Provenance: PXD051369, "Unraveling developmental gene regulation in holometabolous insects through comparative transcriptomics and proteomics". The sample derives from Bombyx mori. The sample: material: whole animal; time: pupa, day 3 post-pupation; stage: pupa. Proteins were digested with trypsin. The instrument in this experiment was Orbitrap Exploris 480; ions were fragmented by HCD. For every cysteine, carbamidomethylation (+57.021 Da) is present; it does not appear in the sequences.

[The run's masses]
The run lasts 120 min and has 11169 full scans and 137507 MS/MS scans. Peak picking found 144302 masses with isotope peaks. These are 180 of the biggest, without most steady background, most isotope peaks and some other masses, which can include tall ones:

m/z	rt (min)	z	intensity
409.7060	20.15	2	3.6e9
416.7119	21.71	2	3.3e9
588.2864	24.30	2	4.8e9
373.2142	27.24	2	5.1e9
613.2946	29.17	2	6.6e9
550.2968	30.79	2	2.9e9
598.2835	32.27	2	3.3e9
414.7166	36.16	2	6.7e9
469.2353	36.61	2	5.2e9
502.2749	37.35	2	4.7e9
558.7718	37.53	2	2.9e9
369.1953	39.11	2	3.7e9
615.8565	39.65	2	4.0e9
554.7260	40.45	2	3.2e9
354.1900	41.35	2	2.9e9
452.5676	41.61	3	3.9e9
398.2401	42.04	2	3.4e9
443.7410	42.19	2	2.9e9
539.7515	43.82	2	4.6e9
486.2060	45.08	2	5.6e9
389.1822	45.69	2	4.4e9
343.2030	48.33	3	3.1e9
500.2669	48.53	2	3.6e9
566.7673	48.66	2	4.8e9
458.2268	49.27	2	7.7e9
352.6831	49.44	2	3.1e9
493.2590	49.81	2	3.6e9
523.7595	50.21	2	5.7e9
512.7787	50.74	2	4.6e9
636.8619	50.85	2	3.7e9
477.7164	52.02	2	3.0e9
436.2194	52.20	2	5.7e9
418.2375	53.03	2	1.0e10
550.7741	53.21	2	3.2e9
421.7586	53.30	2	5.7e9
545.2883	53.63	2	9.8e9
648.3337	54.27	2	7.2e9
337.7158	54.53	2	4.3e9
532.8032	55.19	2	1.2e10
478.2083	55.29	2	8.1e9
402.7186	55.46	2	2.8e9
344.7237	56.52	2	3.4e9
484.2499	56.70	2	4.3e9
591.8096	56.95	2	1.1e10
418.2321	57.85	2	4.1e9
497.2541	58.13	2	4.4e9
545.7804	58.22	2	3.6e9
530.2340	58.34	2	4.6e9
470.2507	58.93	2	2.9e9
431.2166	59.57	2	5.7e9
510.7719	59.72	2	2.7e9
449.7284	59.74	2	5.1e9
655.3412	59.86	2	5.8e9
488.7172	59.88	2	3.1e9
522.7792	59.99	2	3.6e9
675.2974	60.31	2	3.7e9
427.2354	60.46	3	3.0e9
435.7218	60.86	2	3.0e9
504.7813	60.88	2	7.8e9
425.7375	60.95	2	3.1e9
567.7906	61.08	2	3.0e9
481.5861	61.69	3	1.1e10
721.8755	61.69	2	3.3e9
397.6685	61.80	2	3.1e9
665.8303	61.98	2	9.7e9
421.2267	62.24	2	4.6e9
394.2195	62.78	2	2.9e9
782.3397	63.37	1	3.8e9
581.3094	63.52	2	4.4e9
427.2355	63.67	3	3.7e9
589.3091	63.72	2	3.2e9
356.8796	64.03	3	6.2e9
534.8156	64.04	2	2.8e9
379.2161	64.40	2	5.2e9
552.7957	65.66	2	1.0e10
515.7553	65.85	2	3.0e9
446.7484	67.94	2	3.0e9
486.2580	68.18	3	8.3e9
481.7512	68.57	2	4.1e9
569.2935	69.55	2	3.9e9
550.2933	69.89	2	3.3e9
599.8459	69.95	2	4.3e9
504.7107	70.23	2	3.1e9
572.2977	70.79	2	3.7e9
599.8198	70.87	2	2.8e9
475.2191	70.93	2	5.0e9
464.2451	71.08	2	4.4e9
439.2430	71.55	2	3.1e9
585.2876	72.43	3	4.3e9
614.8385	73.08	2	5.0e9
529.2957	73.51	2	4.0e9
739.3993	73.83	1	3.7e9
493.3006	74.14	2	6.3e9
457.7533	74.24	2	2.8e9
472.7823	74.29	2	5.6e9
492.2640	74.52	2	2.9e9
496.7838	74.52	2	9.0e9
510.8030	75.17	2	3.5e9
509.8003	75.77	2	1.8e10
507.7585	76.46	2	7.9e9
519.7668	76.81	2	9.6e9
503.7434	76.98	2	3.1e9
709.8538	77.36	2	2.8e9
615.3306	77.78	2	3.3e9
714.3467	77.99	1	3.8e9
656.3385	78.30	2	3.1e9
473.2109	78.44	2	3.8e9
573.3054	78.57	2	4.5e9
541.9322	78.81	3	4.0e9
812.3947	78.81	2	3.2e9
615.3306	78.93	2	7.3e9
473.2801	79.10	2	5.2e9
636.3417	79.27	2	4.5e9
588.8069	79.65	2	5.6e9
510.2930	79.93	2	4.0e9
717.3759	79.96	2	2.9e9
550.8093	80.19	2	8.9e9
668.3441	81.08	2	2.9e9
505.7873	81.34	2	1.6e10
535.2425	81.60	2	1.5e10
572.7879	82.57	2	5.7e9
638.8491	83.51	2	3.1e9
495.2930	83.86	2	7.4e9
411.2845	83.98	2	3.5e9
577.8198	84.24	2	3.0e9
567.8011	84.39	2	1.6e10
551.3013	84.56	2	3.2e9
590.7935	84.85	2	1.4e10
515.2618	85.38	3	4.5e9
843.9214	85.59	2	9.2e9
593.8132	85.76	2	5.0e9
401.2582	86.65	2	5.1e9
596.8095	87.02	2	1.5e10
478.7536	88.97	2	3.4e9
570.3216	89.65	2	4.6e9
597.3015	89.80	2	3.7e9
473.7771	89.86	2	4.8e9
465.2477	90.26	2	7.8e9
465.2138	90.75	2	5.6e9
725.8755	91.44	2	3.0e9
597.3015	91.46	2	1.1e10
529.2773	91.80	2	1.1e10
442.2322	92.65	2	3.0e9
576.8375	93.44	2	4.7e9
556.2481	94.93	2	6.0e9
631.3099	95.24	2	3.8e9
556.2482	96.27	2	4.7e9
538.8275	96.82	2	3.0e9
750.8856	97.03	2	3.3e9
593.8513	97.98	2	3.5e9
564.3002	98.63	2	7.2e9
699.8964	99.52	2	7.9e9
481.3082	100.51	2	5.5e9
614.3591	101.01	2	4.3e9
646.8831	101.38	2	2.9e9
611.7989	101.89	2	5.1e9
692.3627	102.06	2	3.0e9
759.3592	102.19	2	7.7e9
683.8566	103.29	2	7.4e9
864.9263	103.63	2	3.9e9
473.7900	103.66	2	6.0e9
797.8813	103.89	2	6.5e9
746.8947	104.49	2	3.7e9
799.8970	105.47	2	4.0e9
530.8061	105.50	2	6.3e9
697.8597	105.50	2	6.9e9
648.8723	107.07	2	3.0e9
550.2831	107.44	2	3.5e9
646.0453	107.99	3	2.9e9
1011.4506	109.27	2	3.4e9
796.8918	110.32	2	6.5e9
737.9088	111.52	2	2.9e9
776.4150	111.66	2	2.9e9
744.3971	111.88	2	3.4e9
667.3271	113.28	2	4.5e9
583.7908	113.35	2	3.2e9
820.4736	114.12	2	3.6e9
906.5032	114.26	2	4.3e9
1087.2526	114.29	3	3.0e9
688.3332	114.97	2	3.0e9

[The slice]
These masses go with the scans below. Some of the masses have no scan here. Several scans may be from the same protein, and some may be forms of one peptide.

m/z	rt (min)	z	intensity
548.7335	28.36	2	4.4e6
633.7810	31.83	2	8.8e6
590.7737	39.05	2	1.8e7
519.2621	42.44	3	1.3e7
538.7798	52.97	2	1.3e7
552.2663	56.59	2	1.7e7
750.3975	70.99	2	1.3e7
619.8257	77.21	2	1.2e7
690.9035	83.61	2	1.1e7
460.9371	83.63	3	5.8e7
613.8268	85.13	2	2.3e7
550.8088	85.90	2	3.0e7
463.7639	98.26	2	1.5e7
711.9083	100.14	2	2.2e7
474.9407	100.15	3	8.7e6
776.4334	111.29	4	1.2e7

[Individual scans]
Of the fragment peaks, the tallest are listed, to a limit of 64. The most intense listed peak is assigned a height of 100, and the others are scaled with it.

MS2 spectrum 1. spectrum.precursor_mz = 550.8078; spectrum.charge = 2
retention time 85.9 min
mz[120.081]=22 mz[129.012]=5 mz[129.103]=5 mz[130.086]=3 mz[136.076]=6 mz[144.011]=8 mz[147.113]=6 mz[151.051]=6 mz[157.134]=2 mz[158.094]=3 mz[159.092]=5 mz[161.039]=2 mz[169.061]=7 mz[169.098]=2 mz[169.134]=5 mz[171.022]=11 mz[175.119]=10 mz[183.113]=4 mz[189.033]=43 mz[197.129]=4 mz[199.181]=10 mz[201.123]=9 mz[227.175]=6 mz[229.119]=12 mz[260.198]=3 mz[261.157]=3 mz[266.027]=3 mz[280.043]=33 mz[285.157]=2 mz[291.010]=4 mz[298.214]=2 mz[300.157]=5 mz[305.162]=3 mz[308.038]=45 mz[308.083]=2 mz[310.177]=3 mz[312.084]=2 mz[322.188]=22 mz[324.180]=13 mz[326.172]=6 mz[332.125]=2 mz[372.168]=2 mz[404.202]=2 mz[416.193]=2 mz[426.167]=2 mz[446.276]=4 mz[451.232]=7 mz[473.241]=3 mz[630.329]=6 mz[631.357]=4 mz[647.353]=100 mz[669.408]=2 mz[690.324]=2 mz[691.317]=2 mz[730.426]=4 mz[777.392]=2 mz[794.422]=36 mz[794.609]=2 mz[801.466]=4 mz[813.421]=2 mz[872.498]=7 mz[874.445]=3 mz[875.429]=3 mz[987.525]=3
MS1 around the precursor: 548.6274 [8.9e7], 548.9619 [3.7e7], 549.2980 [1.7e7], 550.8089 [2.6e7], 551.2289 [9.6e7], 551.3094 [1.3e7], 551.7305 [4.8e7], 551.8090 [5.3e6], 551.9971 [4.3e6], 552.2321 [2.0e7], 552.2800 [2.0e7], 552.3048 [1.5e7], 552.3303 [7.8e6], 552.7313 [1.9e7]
Likeliest peptide: LDAAVNAWLK - 90%
Protein: Phosphoglucomutase-2 (A0A8R2AMJ2)
Ions assigned: y1-H2O (129.103); y1-NH3 (130.086); y1 (147.113); immonium W (159.092); a2 (201.123); b2 (229.119); y2 (260.198); b3 (300.157); y3 (446.276); y5 (631.357); y6 (730.426); y7 (801.466); y8 (872.498); y9 (987.525)

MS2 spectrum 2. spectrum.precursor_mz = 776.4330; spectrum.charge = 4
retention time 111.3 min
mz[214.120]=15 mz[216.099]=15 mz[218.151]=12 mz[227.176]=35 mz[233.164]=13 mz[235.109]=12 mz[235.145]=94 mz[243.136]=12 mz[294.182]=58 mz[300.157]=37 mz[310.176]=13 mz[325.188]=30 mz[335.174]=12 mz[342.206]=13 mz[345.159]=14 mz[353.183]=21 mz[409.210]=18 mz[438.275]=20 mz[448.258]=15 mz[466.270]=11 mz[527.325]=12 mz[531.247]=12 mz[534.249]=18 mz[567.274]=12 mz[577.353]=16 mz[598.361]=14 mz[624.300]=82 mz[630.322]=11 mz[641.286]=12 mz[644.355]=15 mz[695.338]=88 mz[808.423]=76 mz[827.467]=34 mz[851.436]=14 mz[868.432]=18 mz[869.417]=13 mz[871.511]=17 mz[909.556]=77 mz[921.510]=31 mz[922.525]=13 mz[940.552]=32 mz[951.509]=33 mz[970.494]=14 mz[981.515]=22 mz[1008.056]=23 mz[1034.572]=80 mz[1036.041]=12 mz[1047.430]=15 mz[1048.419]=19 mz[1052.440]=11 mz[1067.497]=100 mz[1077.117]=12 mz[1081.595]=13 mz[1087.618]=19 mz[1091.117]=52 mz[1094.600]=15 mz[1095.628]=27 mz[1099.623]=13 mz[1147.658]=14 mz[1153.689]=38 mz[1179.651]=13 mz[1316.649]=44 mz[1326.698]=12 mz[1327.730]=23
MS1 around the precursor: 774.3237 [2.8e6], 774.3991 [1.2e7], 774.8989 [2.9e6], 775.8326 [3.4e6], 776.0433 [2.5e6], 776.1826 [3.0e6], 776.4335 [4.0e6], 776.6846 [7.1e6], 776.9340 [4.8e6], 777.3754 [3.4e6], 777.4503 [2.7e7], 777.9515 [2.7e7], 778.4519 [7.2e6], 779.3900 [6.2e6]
Likeliest peptide: KVAEVATQLFISADRPNVAGLILAGSADFK picked at isotope +1 - 90%
Protein: Eukaryotic peptide chain release factor subunit 1 (692937, Q2F5R7)
Ions assigned: NV internal (214.120); AGS internal (216.099); LI internal (227.176); y2 (294.182); VAE internal (300.157); y3 (409.210); b5 (527.325); y5 (567.274); b6 (598.361); y6 (624.300); y7 (695.338); y8 (808.423); b8 (827.467); y9 (921.510); b9 (940.552); y19 2+ (951.509); y20 2+ (1008.056); b20 2+ (1034.572); y21 2+ (1081.595); b10 (1087.618); b21 2+ (1091.117); b22 2+ (1147.658)

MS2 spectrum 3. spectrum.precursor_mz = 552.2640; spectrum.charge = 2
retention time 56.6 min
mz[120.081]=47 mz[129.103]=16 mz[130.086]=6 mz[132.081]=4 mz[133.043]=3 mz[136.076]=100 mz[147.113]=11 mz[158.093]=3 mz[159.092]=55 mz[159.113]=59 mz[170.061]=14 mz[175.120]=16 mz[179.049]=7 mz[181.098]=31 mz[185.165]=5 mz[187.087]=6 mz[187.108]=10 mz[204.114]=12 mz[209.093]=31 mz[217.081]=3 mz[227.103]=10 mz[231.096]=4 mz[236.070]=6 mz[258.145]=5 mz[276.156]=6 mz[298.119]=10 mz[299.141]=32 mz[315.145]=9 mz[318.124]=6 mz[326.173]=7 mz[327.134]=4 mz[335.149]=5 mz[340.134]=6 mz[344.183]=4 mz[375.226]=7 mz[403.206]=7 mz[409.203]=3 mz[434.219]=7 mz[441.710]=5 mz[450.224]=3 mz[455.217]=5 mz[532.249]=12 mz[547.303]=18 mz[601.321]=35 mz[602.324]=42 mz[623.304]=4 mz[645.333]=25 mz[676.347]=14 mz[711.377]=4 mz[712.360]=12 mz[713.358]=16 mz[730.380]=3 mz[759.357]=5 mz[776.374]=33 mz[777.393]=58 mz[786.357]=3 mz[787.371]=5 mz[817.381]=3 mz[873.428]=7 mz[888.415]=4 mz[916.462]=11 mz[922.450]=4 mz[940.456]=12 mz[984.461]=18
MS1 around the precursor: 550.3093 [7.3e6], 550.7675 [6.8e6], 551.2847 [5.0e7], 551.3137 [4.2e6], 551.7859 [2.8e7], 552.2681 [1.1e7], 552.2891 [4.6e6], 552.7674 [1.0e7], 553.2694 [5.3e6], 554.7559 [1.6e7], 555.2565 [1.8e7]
Likeliest peptide: YYTELVCR - 99%
Protein: Phosphoglucomutase-2 (A0A8R2AMJ2)
Ions assigned: immonium C(cam) (133.043); immonium Y (136.076); y1-NH3 (158.093); y1 (175.120); a2 (299.141); y2-NH3 (318.124); TEL-H2O internal (326.173); b2 (327.134); y2 (335.149); TEL internal (344.183); y3 (434.219); y4 (547.303); y5 (676.347); y6 (777.393); y7-H2O (922.450); y7 (940.456)

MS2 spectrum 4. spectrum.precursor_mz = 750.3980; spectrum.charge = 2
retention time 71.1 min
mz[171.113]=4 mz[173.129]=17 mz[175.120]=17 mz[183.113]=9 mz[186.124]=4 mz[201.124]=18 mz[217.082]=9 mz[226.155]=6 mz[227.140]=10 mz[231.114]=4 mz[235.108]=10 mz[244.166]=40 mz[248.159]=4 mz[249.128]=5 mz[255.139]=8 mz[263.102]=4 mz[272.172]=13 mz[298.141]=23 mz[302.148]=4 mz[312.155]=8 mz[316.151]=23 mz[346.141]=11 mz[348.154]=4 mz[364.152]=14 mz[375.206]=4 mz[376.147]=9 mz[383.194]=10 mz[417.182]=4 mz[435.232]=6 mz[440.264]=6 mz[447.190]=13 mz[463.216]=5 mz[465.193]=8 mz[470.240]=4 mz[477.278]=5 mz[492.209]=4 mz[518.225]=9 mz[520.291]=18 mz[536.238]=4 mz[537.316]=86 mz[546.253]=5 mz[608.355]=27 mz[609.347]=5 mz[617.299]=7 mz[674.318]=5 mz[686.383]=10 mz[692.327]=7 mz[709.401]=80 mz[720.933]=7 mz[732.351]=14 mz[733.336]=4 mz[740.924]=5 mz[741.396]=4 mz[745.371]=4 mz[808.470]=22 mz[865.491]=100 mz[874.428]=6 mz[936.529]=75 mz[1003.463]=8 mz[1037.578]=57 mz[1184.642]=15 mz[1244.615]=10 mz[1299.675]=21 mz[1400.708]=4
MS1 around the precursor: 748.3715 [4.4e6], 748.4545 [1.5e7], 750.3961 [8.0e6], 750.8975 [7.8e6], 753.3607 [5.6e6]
Likeliest peptide: VTDFTAGVTAPPAPR - 99%
Protein: Phosphoglucomutase-2 (A0A8R2AMJ2)
Ions assigned: a2 (173.129); y1 (175.120); b2-H2O (183.113); b2 (201.124); TD internal (217.082); DF-CO internal (235.108); DF internal (263.102); y2 (272.172); b3-H2O (298.141); b3 (316.151); TDF-H2O internal (346.141); TDF internal (364.152); y4 (440.264); b4 (463.216); y5-NH3 (520.291); y5 (537.316); b5-H2O (546.253); y6 (608.355); b6-H2O (617.299); b7-H2O (674.318); b7 (692.327); y7 (709.401); p-H2O 2+ (741.396); y8 (808.470); y9 (865.491); b9-H2O (874.428); y10 (936.529); y11 (1037.578); y12 (1184.642); y13 (1299.675); y14 (1400.708)

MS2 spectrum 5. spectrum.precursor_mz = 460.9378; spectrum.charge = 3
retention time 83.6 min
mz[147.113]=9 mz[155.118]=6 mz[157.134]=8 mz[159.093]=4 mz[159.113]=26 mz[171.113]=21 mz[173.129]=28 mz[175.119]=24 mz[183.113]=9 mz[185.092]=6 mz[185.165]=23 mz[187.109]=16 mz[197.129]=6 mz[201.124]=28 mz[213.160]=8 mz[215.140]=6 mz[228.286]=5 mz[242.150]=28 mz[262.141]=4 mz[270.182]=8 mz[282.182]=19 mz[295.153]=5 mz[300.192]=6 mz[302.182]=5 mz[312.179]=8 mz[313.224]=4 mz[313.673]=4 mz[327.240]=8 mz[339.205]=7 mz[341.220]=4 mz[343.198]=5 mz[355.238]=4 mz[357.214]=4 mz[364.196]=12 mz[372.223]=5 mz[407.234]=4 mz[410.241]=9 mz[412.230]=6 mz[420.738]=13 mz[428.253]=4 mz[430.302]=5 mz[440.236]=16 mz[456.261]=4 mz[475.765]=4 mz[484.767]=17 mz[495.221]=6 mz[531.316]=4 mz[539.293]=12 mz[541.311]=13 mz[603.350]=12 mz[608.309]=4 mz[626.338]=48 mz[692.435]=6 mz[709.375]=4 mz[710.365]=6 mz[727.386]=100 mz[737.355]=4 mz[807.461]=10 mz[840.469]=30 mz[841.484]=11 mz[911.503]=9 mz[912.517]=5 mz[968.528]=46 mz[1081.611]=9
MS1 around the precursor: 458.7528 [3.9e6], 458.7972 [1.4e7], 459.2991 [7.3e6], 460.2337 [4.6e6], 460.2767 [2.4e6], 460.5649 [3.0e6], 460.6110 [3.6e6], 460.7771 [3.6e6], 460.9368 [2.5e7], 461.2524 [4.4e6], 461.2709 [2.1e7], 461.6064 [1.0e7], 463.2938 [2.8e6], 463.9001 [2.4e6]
Likeliest peptide: LSVLGAITSVQHR - 99%
Protein: Eukaryotic peptide chain release factor subunit 1 (692937, Q2F5R7)
Ions assigned: SV-CO internal (159.113); LG internal (171.113); a2 (173.129); y1 (175.119); b2-H2O (183.113); VL-CO internal (185.165); SV internal (187.109); IT-H2O internal (197.129); b2 (201.124); VL internal (213.160); IT internal (215.140); LGA internal (242.150); VLG internal (270.182); b3-H2O (282.182); y2-NH3 (295.153); b3 (300.192); y2 (312.179); y5 2+ (313.673); VLGA internal (341.220); GAIT internal (343.198); SVLG internal (357.214); y6 2+ (364.196); y7 2+ (420.738); y3 (440.236); y8 2+ (456.261); y9-H2O 2+ (475.765); y9 2+ (484.767); y10 2+ (541.311); y5 (626.338); y6-H2O (709.375); y6-NH3 (710.365); y6 (727.386); y7 (840.469); y8 (911.503); y9 (968.528); y10 (1081.611)

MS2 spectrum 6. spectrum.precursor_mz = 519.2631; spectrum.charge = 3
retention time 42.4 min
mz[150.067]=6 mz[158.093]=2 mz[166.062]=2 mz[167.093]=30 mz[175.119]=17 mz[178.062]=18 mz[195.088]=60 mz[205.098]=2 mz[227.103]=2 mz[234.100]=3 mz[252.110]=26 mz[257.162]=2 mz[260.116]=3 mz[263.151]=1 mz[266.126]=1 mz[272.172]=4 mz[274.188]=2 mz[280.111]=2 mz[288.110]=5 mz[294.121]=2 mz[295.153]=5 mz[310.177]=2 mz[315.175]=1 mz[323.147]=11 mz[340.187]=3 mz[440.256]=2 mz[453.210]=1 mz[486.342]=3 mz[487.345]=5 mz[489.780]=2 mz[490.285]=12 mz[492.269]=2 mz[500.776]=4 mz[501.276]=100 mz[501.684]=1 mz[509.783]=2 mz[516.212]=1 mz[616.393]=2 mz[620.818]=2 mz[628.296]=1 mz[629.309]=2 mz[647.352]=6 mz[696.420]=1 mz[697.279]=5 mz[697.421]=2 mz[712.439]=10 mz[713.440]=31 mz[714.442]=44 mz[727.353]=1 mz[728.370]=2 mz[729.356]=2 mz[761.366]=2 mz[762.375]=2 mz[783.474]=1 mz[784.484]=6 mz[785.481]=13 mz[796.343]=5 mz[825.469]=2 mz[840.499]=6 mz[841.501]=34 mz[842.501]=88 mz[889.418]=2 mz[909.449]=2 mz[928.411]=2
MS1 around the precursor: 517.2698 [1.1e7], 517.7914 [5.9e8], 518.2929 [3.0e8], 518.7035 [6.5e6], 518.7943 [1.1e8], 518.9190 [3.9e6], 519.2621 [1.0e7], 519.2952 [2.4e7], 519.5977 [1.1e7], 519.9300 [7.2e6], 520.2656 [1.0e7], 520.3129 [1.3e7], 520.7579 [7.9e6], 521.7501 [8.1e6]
Likeliest peptide: DSLHEDVLETNKR - 99%
Protein: Phosphoglucomutase-2 (A0A8R2AMJ2)
Ions assigned: y1-NH3 (158.093); y1 (175.119); y5-H2O 2+ (315.175); b4 (453.210); y4-NH3 (501.276); y10 2+ (620.818); y5 (647.352); b6 (697.279); b7 (796.343); y7-H2O (841.501)
Likely also present: GHGAPELVVR, 2+, precursor 517.79. Ions: b2 (195.088); b3 (252.110); y2 (274.188); b4 (323.147); y4 (486.342); y6 (712.439); y7 (783.474); y8 (840.499)

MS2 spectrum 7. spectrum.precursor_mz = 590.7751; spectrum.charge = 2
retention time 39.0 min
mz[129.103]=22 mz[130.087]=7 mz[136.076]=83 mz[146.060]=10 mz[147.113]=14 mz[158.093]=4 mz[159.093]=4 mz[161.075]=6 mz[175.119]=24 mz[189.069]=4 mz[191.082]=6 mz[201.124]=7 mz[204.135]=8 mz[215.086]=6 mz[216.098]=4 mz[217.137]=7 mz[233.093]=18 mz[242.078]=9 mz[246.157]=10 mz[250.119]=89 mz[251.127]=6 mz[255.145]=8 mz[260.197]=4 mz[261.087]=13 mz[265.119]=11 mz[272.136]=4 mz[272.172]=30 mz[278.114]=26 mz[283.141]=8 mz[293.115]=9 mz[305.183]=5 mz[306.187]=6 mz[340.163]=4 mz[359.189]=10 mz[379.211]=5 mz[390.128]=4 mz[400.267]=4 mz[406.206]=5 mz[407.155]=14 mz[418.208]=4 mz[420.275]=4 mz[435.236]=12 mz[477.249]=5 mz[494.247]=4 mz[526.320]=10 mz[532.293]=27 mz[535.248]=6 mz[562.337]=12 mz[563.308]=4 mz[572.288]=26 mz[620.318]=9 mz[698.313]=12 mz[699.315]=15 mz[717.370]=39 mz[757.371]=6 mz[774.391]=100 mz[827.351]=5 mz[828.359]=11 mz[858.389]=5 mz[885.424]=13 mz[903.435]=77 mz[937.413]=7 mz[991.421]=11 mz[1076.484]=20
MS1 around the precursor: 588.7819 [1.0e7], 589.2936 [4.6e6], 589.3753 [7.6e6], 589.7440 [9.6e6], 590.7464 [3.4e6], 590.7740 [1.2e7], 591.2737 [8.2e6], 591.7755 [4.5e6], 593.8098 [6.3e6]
Likeliest peptide: NYEGPGQYPR - 99%
Protein: Phosphoglucomutase-2 (A0A8R2AMJ2)
Ions assigned: immonium Y (136.076); y1-NH3 (158.093); y1 (175.119); a2 (250.119); y2-NH3 (255.145); b2-NH3 (261.087); YE-CO internal (265.119); y2 (272.172); b2 (278.114); PGQ internal (283.141); YE internal (293.115); GPGQ internal (340.163); y6 2+ (359.189); b3-NH3 (390.128); b3 (407.155); y3-NH3 (418.208); y3 (435.236); y5 (620.318); y6 (717.370); y7-NH3 (757.371); y7 (774.391); y8-H2O (885.424); y8 (903.435)

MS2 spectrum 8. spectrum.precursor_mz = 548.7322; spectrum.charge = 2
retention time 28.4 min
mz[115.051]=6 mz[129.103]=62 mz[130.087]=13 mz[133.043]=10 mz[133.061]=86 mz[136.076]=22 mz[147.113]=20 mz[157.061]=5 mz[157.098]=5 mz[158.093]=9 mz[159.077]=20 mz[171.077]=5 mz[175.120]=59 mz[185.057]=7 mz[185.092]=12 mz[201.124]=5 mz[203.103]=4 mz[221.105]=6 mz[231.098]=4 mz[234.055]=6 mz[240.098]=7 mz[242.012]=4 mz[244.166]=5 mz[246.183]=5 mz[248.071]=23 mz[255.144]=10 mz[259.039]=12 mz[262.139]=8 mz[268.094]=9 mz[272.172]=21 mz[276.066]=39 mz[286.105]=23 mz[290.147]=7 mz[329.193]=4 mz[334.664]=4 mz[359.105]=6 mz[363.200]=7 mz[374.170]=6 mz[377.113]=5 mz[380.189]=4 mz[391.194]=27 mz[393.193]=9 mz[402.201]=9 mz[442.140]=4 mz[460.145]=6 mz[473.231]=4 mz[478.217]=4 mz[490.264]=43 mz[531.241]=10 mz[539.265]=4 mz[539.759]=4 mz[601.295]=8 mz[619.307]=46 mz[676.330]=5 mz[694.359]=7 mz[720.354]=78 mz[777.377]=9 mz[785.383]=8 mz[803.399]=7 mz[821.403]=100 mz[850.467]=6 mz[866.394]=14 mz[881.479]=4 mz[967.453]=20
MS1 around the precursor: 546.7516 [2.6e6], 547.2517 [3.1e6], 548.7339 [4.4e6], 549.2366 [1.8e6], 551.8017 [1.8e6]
Likeliest peptide: DCTTEVTDR - 99%
Protein: Phosphoglucomutase-2 (A0A8R2AMJ2)
Ions assigned: immonium C(cam) (133.043); y1-NH3 (158.093); y1 (175.120); TT-H2O internal (185.092); VT internal (201.124); TT internal (203.103); TE internal (231.098); a2 (248.071); b2 (276.066); y2 (290.147); b3-H2O (359.105); y3-NH3 (374.170); b3 (377.113); y3 (391.194); y7-H2O 2+ (402.201); y4 (490.264); y5-H2O (601.295); y5 (619.307); y6 (720.354); y7-H2O (803.399); y7 (821.403)

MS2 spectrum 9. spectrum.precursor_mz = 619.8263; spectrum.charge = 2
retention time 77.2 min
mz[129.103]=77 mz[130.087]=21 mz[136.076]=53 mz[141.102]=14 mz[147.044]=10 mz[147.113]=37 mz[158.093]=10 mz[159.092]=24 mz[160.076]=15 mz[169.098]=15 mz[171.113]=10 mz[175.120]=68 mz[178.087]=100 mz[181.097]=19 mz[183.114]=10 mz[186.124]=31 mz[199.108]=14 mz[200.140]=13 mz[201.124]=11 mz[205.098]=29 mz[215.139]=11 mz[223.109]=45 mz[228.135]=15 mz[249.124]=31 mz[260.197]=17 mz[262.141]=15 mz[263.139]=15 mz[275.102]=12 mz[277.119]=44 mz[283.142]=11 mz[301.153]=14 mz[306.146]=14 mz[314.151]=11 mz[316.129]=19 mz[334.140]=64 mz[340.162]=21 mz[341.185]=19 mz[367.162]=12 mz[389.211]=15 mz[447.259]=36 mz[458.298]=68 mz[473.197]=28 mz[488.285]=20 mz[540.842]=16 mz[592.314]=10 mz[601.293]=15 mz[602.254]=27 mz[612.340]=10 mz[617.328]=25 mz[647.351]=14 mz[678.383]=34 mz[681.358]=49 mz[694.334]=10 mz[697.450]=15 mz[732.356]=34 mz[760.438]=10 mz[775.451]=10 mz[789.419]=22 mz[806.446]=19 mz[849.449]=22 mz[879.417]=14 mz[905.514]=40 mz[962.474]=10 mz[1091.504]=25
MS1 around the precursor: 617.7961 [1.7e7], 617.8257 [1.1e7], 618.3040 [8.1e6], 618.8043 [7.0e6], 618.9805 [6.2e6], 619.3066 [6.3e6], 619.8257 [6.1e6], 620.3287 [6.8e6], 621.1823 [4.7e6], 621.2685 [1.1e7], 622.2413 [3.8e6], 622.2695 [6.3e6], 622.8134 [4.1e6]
Likeliest peptide: FELPAPPDQPK - 60%
Protein: Cleavage and polyadenylation specificity factor subunit 4 (733099, Q1HQ97), if the peptide is right
Ions assigned: y1-H2O (129.103); y1-NH3 (130.087); y1 (147.113); a2 (249.124); b2 (277.119); y6 2+ (341.185); y6 (681.358); y8 (849.449)

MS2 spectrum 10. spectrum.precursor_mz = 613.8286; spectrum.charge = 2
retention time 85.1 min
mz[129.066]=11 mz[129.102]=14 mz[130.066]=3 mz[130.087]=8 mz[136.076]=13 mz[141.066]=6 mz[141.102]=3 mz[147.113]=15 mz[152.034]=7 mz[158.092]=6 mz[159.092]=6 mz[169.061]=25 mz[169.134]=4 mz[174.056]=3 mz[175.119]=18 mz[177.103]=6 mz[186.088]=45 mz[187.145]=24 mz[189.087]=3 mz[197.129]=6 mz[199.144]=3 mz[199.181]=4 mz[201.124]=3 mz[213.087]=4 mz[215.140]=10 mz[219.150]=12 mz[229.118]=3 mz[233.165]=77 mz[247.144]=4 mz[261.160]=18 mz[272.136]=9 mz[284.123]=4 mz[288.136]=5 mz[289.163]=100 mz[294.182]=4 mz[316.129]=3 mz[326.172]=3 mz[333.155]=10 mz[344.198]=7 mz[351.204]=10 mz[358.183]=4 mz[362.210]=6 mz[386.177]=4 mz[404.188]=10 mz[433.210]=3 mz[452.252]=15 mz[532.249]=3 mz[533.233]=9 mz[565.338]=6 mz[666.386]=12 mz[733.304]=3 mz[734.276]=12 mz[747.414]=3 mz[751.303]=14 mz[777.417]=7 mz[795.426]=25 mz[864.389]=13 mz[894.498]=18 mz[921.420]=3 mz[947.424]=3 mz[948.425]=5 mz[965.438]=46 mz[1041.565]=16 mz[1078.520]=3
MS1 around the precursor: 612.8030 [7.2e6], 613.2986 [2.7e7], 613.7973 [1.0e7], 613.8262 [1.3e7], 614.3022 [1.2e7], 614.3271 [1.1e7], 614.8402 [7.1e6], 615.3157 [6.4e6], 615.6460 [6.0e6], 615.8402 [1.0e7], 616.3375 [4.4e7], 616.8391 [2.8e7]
Likeliest peptide: GQFVETLTGFK - 90%
Protein: Phosphoglucomutase-2 (A0A8R2AMJ2)
Ions assigned: y1-H2O (129.102); y1-NH3 (130.087); y1 (147.113); a2 (158.092); b2-NH3 (169.061); b2 (186.088); y2 (294.182); b3-NH3 (316.129); b3 (333.155); y3 (351.204); y4 (452.252); y5 (565.338); y6 (666.386); y7-H2O (777.417); y7 (795.426); y8 (894.498); y9 (1041.565)

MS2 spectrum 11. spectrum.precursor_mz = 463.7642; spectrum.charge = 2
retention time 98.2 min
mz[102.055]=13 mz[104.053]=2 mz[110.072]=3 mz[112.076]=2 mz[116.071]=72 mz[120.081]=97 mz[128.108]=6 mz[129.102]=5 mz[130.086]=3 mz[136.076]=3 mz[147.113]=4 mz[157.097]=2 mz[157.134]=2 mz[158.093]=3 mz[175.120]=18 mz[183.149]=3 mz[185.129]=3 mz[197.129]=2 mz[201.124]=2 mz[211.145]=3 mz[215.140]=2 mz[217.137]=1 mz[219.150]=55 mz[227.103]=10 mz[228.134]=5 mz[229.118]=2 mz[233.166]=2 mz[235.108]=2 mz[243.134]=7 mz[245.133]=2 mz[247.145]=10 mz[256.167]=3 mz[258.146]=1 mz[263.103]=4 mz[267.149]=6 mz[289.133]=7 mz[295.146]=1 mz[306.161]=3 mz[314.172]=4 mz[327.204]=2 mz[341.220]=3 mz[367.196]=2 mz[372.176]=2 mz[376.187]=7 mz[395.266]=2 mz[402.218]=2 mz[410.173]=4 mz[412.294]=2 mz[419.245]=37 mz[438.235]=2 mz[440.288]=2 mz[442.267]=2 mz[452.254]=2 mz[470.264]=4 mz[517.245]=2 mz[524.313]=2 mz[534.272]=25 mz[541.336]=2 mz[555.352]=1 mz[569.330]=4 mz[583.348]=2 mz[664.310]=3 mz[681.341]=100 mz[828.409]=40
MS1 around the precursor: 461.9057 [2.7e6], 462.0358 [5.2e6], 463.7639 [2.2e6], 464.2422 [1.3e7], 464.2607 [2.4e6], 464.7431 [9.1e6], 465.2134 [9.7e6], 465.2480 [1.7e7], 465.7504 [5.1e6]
Likeliest peptide: unknown

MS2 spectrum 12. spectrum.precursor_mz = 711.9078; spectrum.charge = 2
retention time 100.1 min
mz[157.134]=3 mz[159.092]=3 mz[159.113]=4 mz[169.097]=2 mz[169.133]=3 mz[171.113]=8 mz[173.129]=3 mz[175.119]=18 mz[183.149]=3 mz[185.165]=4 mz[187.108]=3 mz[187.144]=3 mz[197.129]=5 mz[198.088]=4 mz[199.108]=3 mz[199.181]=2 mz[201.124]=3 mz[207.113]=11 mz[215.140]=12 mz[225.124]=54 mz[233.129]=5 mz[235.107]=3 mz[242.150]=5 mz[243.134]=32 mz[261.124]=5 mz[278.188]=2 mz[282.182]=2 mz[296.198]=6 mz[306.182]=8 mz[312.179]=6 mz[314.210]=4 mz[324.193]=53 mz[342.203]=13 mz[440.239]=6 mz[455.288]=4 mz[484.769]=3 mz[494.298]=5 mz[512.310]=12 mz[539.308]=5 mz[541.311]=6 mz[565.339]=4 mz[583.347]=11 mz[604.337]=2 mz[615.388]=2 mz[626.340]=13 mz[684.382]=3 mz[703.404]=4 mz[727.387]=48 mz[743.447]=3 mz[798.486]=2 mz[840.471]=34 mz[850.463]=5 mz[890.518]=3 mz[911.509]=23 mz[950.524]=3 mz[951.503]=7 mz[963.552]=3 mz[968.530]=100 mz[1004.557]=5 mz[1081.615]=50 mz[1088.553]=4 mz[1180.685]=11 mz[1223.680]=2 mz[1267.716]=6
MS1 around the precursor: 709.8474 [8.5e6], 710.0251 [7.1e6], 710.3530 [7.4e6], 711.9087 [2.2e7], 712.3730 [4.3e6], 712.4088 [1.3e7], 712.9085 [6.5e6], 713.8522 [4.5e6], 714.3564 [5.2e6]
Compared with scan 5, the neutral mass is about 42.01 Da heavier. Shared peaks include scan 5's y5, y6, y7, y8, y9, y9 2+, y10 and y10 2+. Shifted by that mass: scan 5's b2 to 243.134, b3 to 342.203.
Likeliest peptide: [Acetyl]-LSVLGAITSVQHR - 90%
Protein: Eukaryotic peptide chain release factor subunit 1 (692937, Q2F5R7)
Ions assigned: SV-CO internal (159.113); SV-H2O internal (169.097); LG internal (171.113); y1 (175.119); SV internal (187.108); a2 (215.140); b2-H2O (225.124); LGA internal (242.150); b2 (243.134); y2 (312.179); a3 (314.210); b3-H2O (324.193); b3 (342.203); y3 (440.239); b4 (455.288); y9 2+ (484.769); b5-H2O (494.298); b5 (512.310); y4 (539.308); y10 2+ (541.311); b6-H2O (565.339); b6 (583.347); y5 (626.340); y6 (727.387); y7 (840.471); y8 (911.509); y9-H2O (950.524); y9-NH3 (951.503); y9 (968.530); y10 (1081.615); y11 (1180.685); y12 (1267.716)

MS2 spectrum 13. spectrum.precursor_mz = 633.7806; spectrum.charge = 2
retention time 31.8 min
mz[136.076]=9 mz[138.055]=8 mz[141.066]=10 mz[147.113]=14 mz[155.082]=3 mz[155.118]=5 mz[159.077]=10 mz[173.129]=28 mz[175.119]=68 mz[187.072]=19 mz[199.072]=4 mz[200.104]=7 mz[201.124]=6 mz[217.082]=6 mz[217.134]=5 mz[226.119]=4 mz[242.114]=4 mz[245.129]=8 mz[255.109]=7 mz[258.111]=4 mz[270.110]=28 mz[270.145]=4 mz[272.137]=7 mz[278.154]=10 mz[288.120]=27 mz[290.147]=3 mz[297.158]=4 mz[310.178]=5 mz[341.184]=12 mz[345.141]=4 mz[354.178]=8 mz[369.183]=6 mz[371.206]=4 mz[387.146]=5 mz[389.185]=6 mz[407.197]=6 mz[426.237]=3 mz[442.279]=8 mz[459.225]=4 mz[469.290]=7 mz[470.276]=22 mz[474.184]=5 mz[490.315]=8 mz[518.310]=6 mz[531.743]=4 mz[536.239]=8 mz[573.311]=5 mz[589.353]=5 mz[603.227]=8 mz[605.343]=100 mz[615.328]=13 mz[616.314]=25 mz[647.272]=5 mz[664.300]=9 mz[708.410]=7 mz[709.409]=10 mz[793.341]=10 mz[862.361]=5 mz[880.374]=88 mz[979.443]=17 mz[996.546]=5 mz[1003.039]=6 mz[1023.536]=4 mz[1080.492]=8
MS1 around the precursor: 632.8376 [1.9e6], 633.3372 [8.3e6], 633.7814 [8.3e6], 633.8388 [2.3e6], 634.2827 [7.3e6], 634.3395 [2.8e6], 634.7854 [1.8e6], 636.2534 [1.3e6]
Likeliest peptide: ADTVSEQEEMK - 99%
Protein: Phosphoglucomutase-2 (A0A8R2AMJ2)
Ions assigned: y1 (147.113); a2 (159.077); b2 (187.072); b3-H2O (270.110); y2 (278.154); b3 (288.120); SEQ internal (345.141); y3-H2O (389.185); y3 (407.197); SEQE internal (474.184); y9-H2O 2+ (531.743); y4 (536.239); y5-NH3 (647.272); y5 (664.300); y6 (793.341); y7-H2O (862.361); y7 (880.374); y8 (979.443); y9 (1080.492)

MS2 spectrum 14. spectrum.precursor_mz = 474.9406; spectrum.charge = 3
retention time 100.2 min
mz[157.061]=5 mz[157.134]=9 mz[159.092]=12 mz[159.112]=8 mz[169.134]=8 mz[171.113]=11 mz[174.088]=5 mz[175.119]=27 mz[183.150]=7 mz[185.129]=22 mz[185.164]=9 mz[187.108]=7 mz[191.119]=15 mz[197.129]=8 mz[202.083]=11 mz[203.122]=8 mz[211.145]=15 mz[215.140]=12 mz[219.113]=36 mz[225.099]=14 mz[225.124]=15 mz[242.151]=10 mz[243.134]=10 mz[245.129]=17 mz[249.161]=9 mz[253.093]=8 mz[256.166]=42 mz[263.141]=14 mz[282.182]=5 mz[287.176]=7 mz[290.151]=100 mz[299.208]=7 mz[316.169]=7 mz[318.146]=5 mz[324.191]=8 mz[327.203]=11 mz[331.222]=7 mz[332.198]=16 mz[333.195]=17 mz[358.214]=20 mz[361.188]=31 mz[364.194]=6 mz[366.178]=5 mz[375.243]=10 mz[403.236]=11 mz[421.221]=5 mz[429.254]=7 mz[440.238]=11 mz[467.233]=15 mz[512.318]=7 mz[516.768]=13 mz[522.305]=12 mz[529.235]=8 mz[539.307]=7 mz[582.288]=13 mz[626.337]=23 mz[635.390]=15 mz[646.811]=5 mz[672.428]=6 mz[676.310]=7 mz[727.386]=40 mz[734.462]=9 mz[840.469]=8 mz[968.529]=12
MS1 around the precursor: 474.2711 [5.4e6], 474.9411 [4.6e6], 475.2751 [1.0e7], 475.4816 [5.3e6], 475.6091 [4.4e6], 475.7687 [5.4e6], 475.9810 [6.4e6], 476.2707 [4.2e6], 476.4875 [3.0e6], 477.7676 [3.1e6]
The same neutral mass as scan 12, in a different charge state and at about the same time. Shared peaks include scan 12's b2, y1, y3, y4, y5, y6, y7 and y9.
Likeliest peptide: [Acetyl]-LSVLGAITSVQHR - 85%
Protein: Eukaryotic peptide chain release factor subunit 1 (692937, Q2F5R7)
Ions assigned: y1 (175.119); a2 (215.140); b2-H2O (225.124); LGA internal (242.151); b2 (243.134); b3-H2O (324.191); y6 2+ (364.194); y3 (440.238); y4 (539.307); y5 (626.337); y6 (727.386); y7 (840.469); y9 (968.529)

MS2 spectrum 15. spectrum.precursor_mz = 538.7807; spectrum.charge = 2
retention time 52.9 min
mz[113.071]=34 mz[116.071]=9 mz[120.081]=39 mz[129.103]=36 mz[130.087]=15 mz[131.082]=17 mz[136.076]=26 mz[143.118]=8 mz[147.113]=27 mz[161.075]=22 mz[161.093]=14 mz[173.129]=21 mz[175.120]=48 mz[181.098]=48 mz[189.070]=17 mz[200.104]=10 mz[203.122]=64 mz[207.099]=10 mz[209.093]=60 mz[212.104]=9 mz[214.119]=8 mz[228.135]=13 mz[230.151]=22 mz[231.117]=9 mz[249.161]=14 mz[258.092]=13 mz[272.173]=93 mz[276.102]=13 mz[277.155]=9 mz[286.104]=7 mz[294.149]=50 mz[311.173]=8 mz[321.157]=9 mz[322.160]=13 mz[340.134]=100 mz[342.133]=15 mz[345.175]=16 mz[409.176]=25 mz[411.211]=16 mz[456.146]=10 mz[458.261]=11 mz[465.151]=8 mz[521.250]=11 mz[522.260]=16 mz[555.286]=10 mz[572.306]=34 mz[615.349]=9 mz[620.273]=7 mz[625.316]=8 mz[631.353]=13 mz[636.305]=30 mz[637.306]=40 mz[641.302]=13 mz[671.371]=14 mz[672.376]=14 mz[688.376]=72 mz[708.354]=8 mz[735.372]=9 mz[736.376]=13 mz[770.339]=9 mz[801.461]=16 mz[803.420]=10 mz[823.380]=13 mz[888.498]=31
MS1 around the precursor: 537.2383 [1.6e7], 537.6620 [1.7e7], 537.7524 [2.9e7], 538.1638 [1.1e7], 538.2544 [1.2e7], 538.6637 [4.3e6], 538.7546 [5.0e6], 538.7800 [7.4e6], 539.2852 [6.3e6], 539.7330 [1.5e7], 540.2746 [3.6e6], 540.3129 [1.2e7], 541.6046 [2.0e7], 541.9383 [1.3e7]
Likeliest peptide: GMSLGSQLQR - 99%
Protein: Phosphoglucomutase-2 (A0A8R2AMJ2)
Ions assigned: a2 (161.075); y1 (175.120); b2 (189.070); b3-H2O (258.092); b3 (276.102); y5 (631.353); y6 (688.376); y7 (801.461); y8 (888.498)

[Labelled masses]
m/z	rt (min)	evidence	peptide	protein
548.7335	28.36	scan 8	DCTTEVTDR	Phosphoglucomutase-2 (A0A8R2AMJ2)
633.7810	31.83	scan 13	ADTVSEQEEMK	Phosphoglucomutase-2 (A0A8R2AMJ2)
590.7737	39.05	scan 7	NYEGPGQYPR	Phosphoglucomutase-2 (A0A8R2AMJ2)
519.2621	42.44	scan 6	DSLHEDVLETNKR	Phosphoglucomutase-2 (A0A8R2AMJ2)
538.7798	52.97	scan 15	GMSLGSQLQR	Phosphoglucomutase-2 (A0A8R2AMJ2)
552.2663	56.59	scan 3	YYTELVCR	Phosphoglucomutase-2 (A0A8R2AMJ2)
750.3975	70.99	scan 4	VTDFTAGVTAPPAPR	Phosphoglucomutase-2 (A0A8R2AMJ2)
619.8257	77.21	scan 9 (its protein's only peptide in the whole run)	FELPAPPDQPK (uncertain)	Cleavage and polyadenylation specificity factor subunit 4 (Q1HQ97), if the peptide is right (rests on one peptide)
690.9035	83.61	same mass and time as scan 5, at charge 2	LSVLGAITSVQHR	Eukaryotic peptide chain release factor subunit 1 (Q2F5R7)
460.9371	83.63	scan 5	LSVLGAITSVQHR	Eukaryotic peptide chain release factor subunit 1 (Q2F5R7)
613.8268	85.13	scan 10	GQFVETLTGFK	Phosphoglucomutase-2 (A0A8R2AMJ2)
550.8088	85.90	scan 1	LDAAVNAWLK	Phosphoglucomutase-2 (A0A8R2AMJ2)
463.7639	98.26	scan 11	unassigned	-
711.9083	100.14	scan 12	[Acetyl]-LSVLGAITSVQHR	Eukaryotic peptide chain release factor subunit 1 (Q2F5R7)
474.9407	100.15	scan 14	[Acetyl]-LSVLGAITSVQHR	Eukaryotic peptide chain release factor subunit 1 (Q2F5R7)
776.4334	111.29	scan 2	KVAEVATQLFISADRPNVAGLILAGSADFK picked at isotope +1	Eukaryotic peptide chain release factor subunit 1 (Q2F5R7)

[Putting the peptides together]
- Scans 1, 3, 4, 6, 7, 8, 10, 13 and 15: 9 peptides of Phosphoglucomutase-2 (A0A8R2AMJ2). These scans cover residues 11-20, 211-219, 226-238, 384-394, 449-458, 490-499, 509-523 and 568-586 of its 610 residues.
- Scans 2, 5, 12 and 14: 2 peptides of Eukaryotic peptide chain release factor subunit 1 (692937, Q2F5R7). These scans cover residues 68-80 and 203-232 of its 437 residues.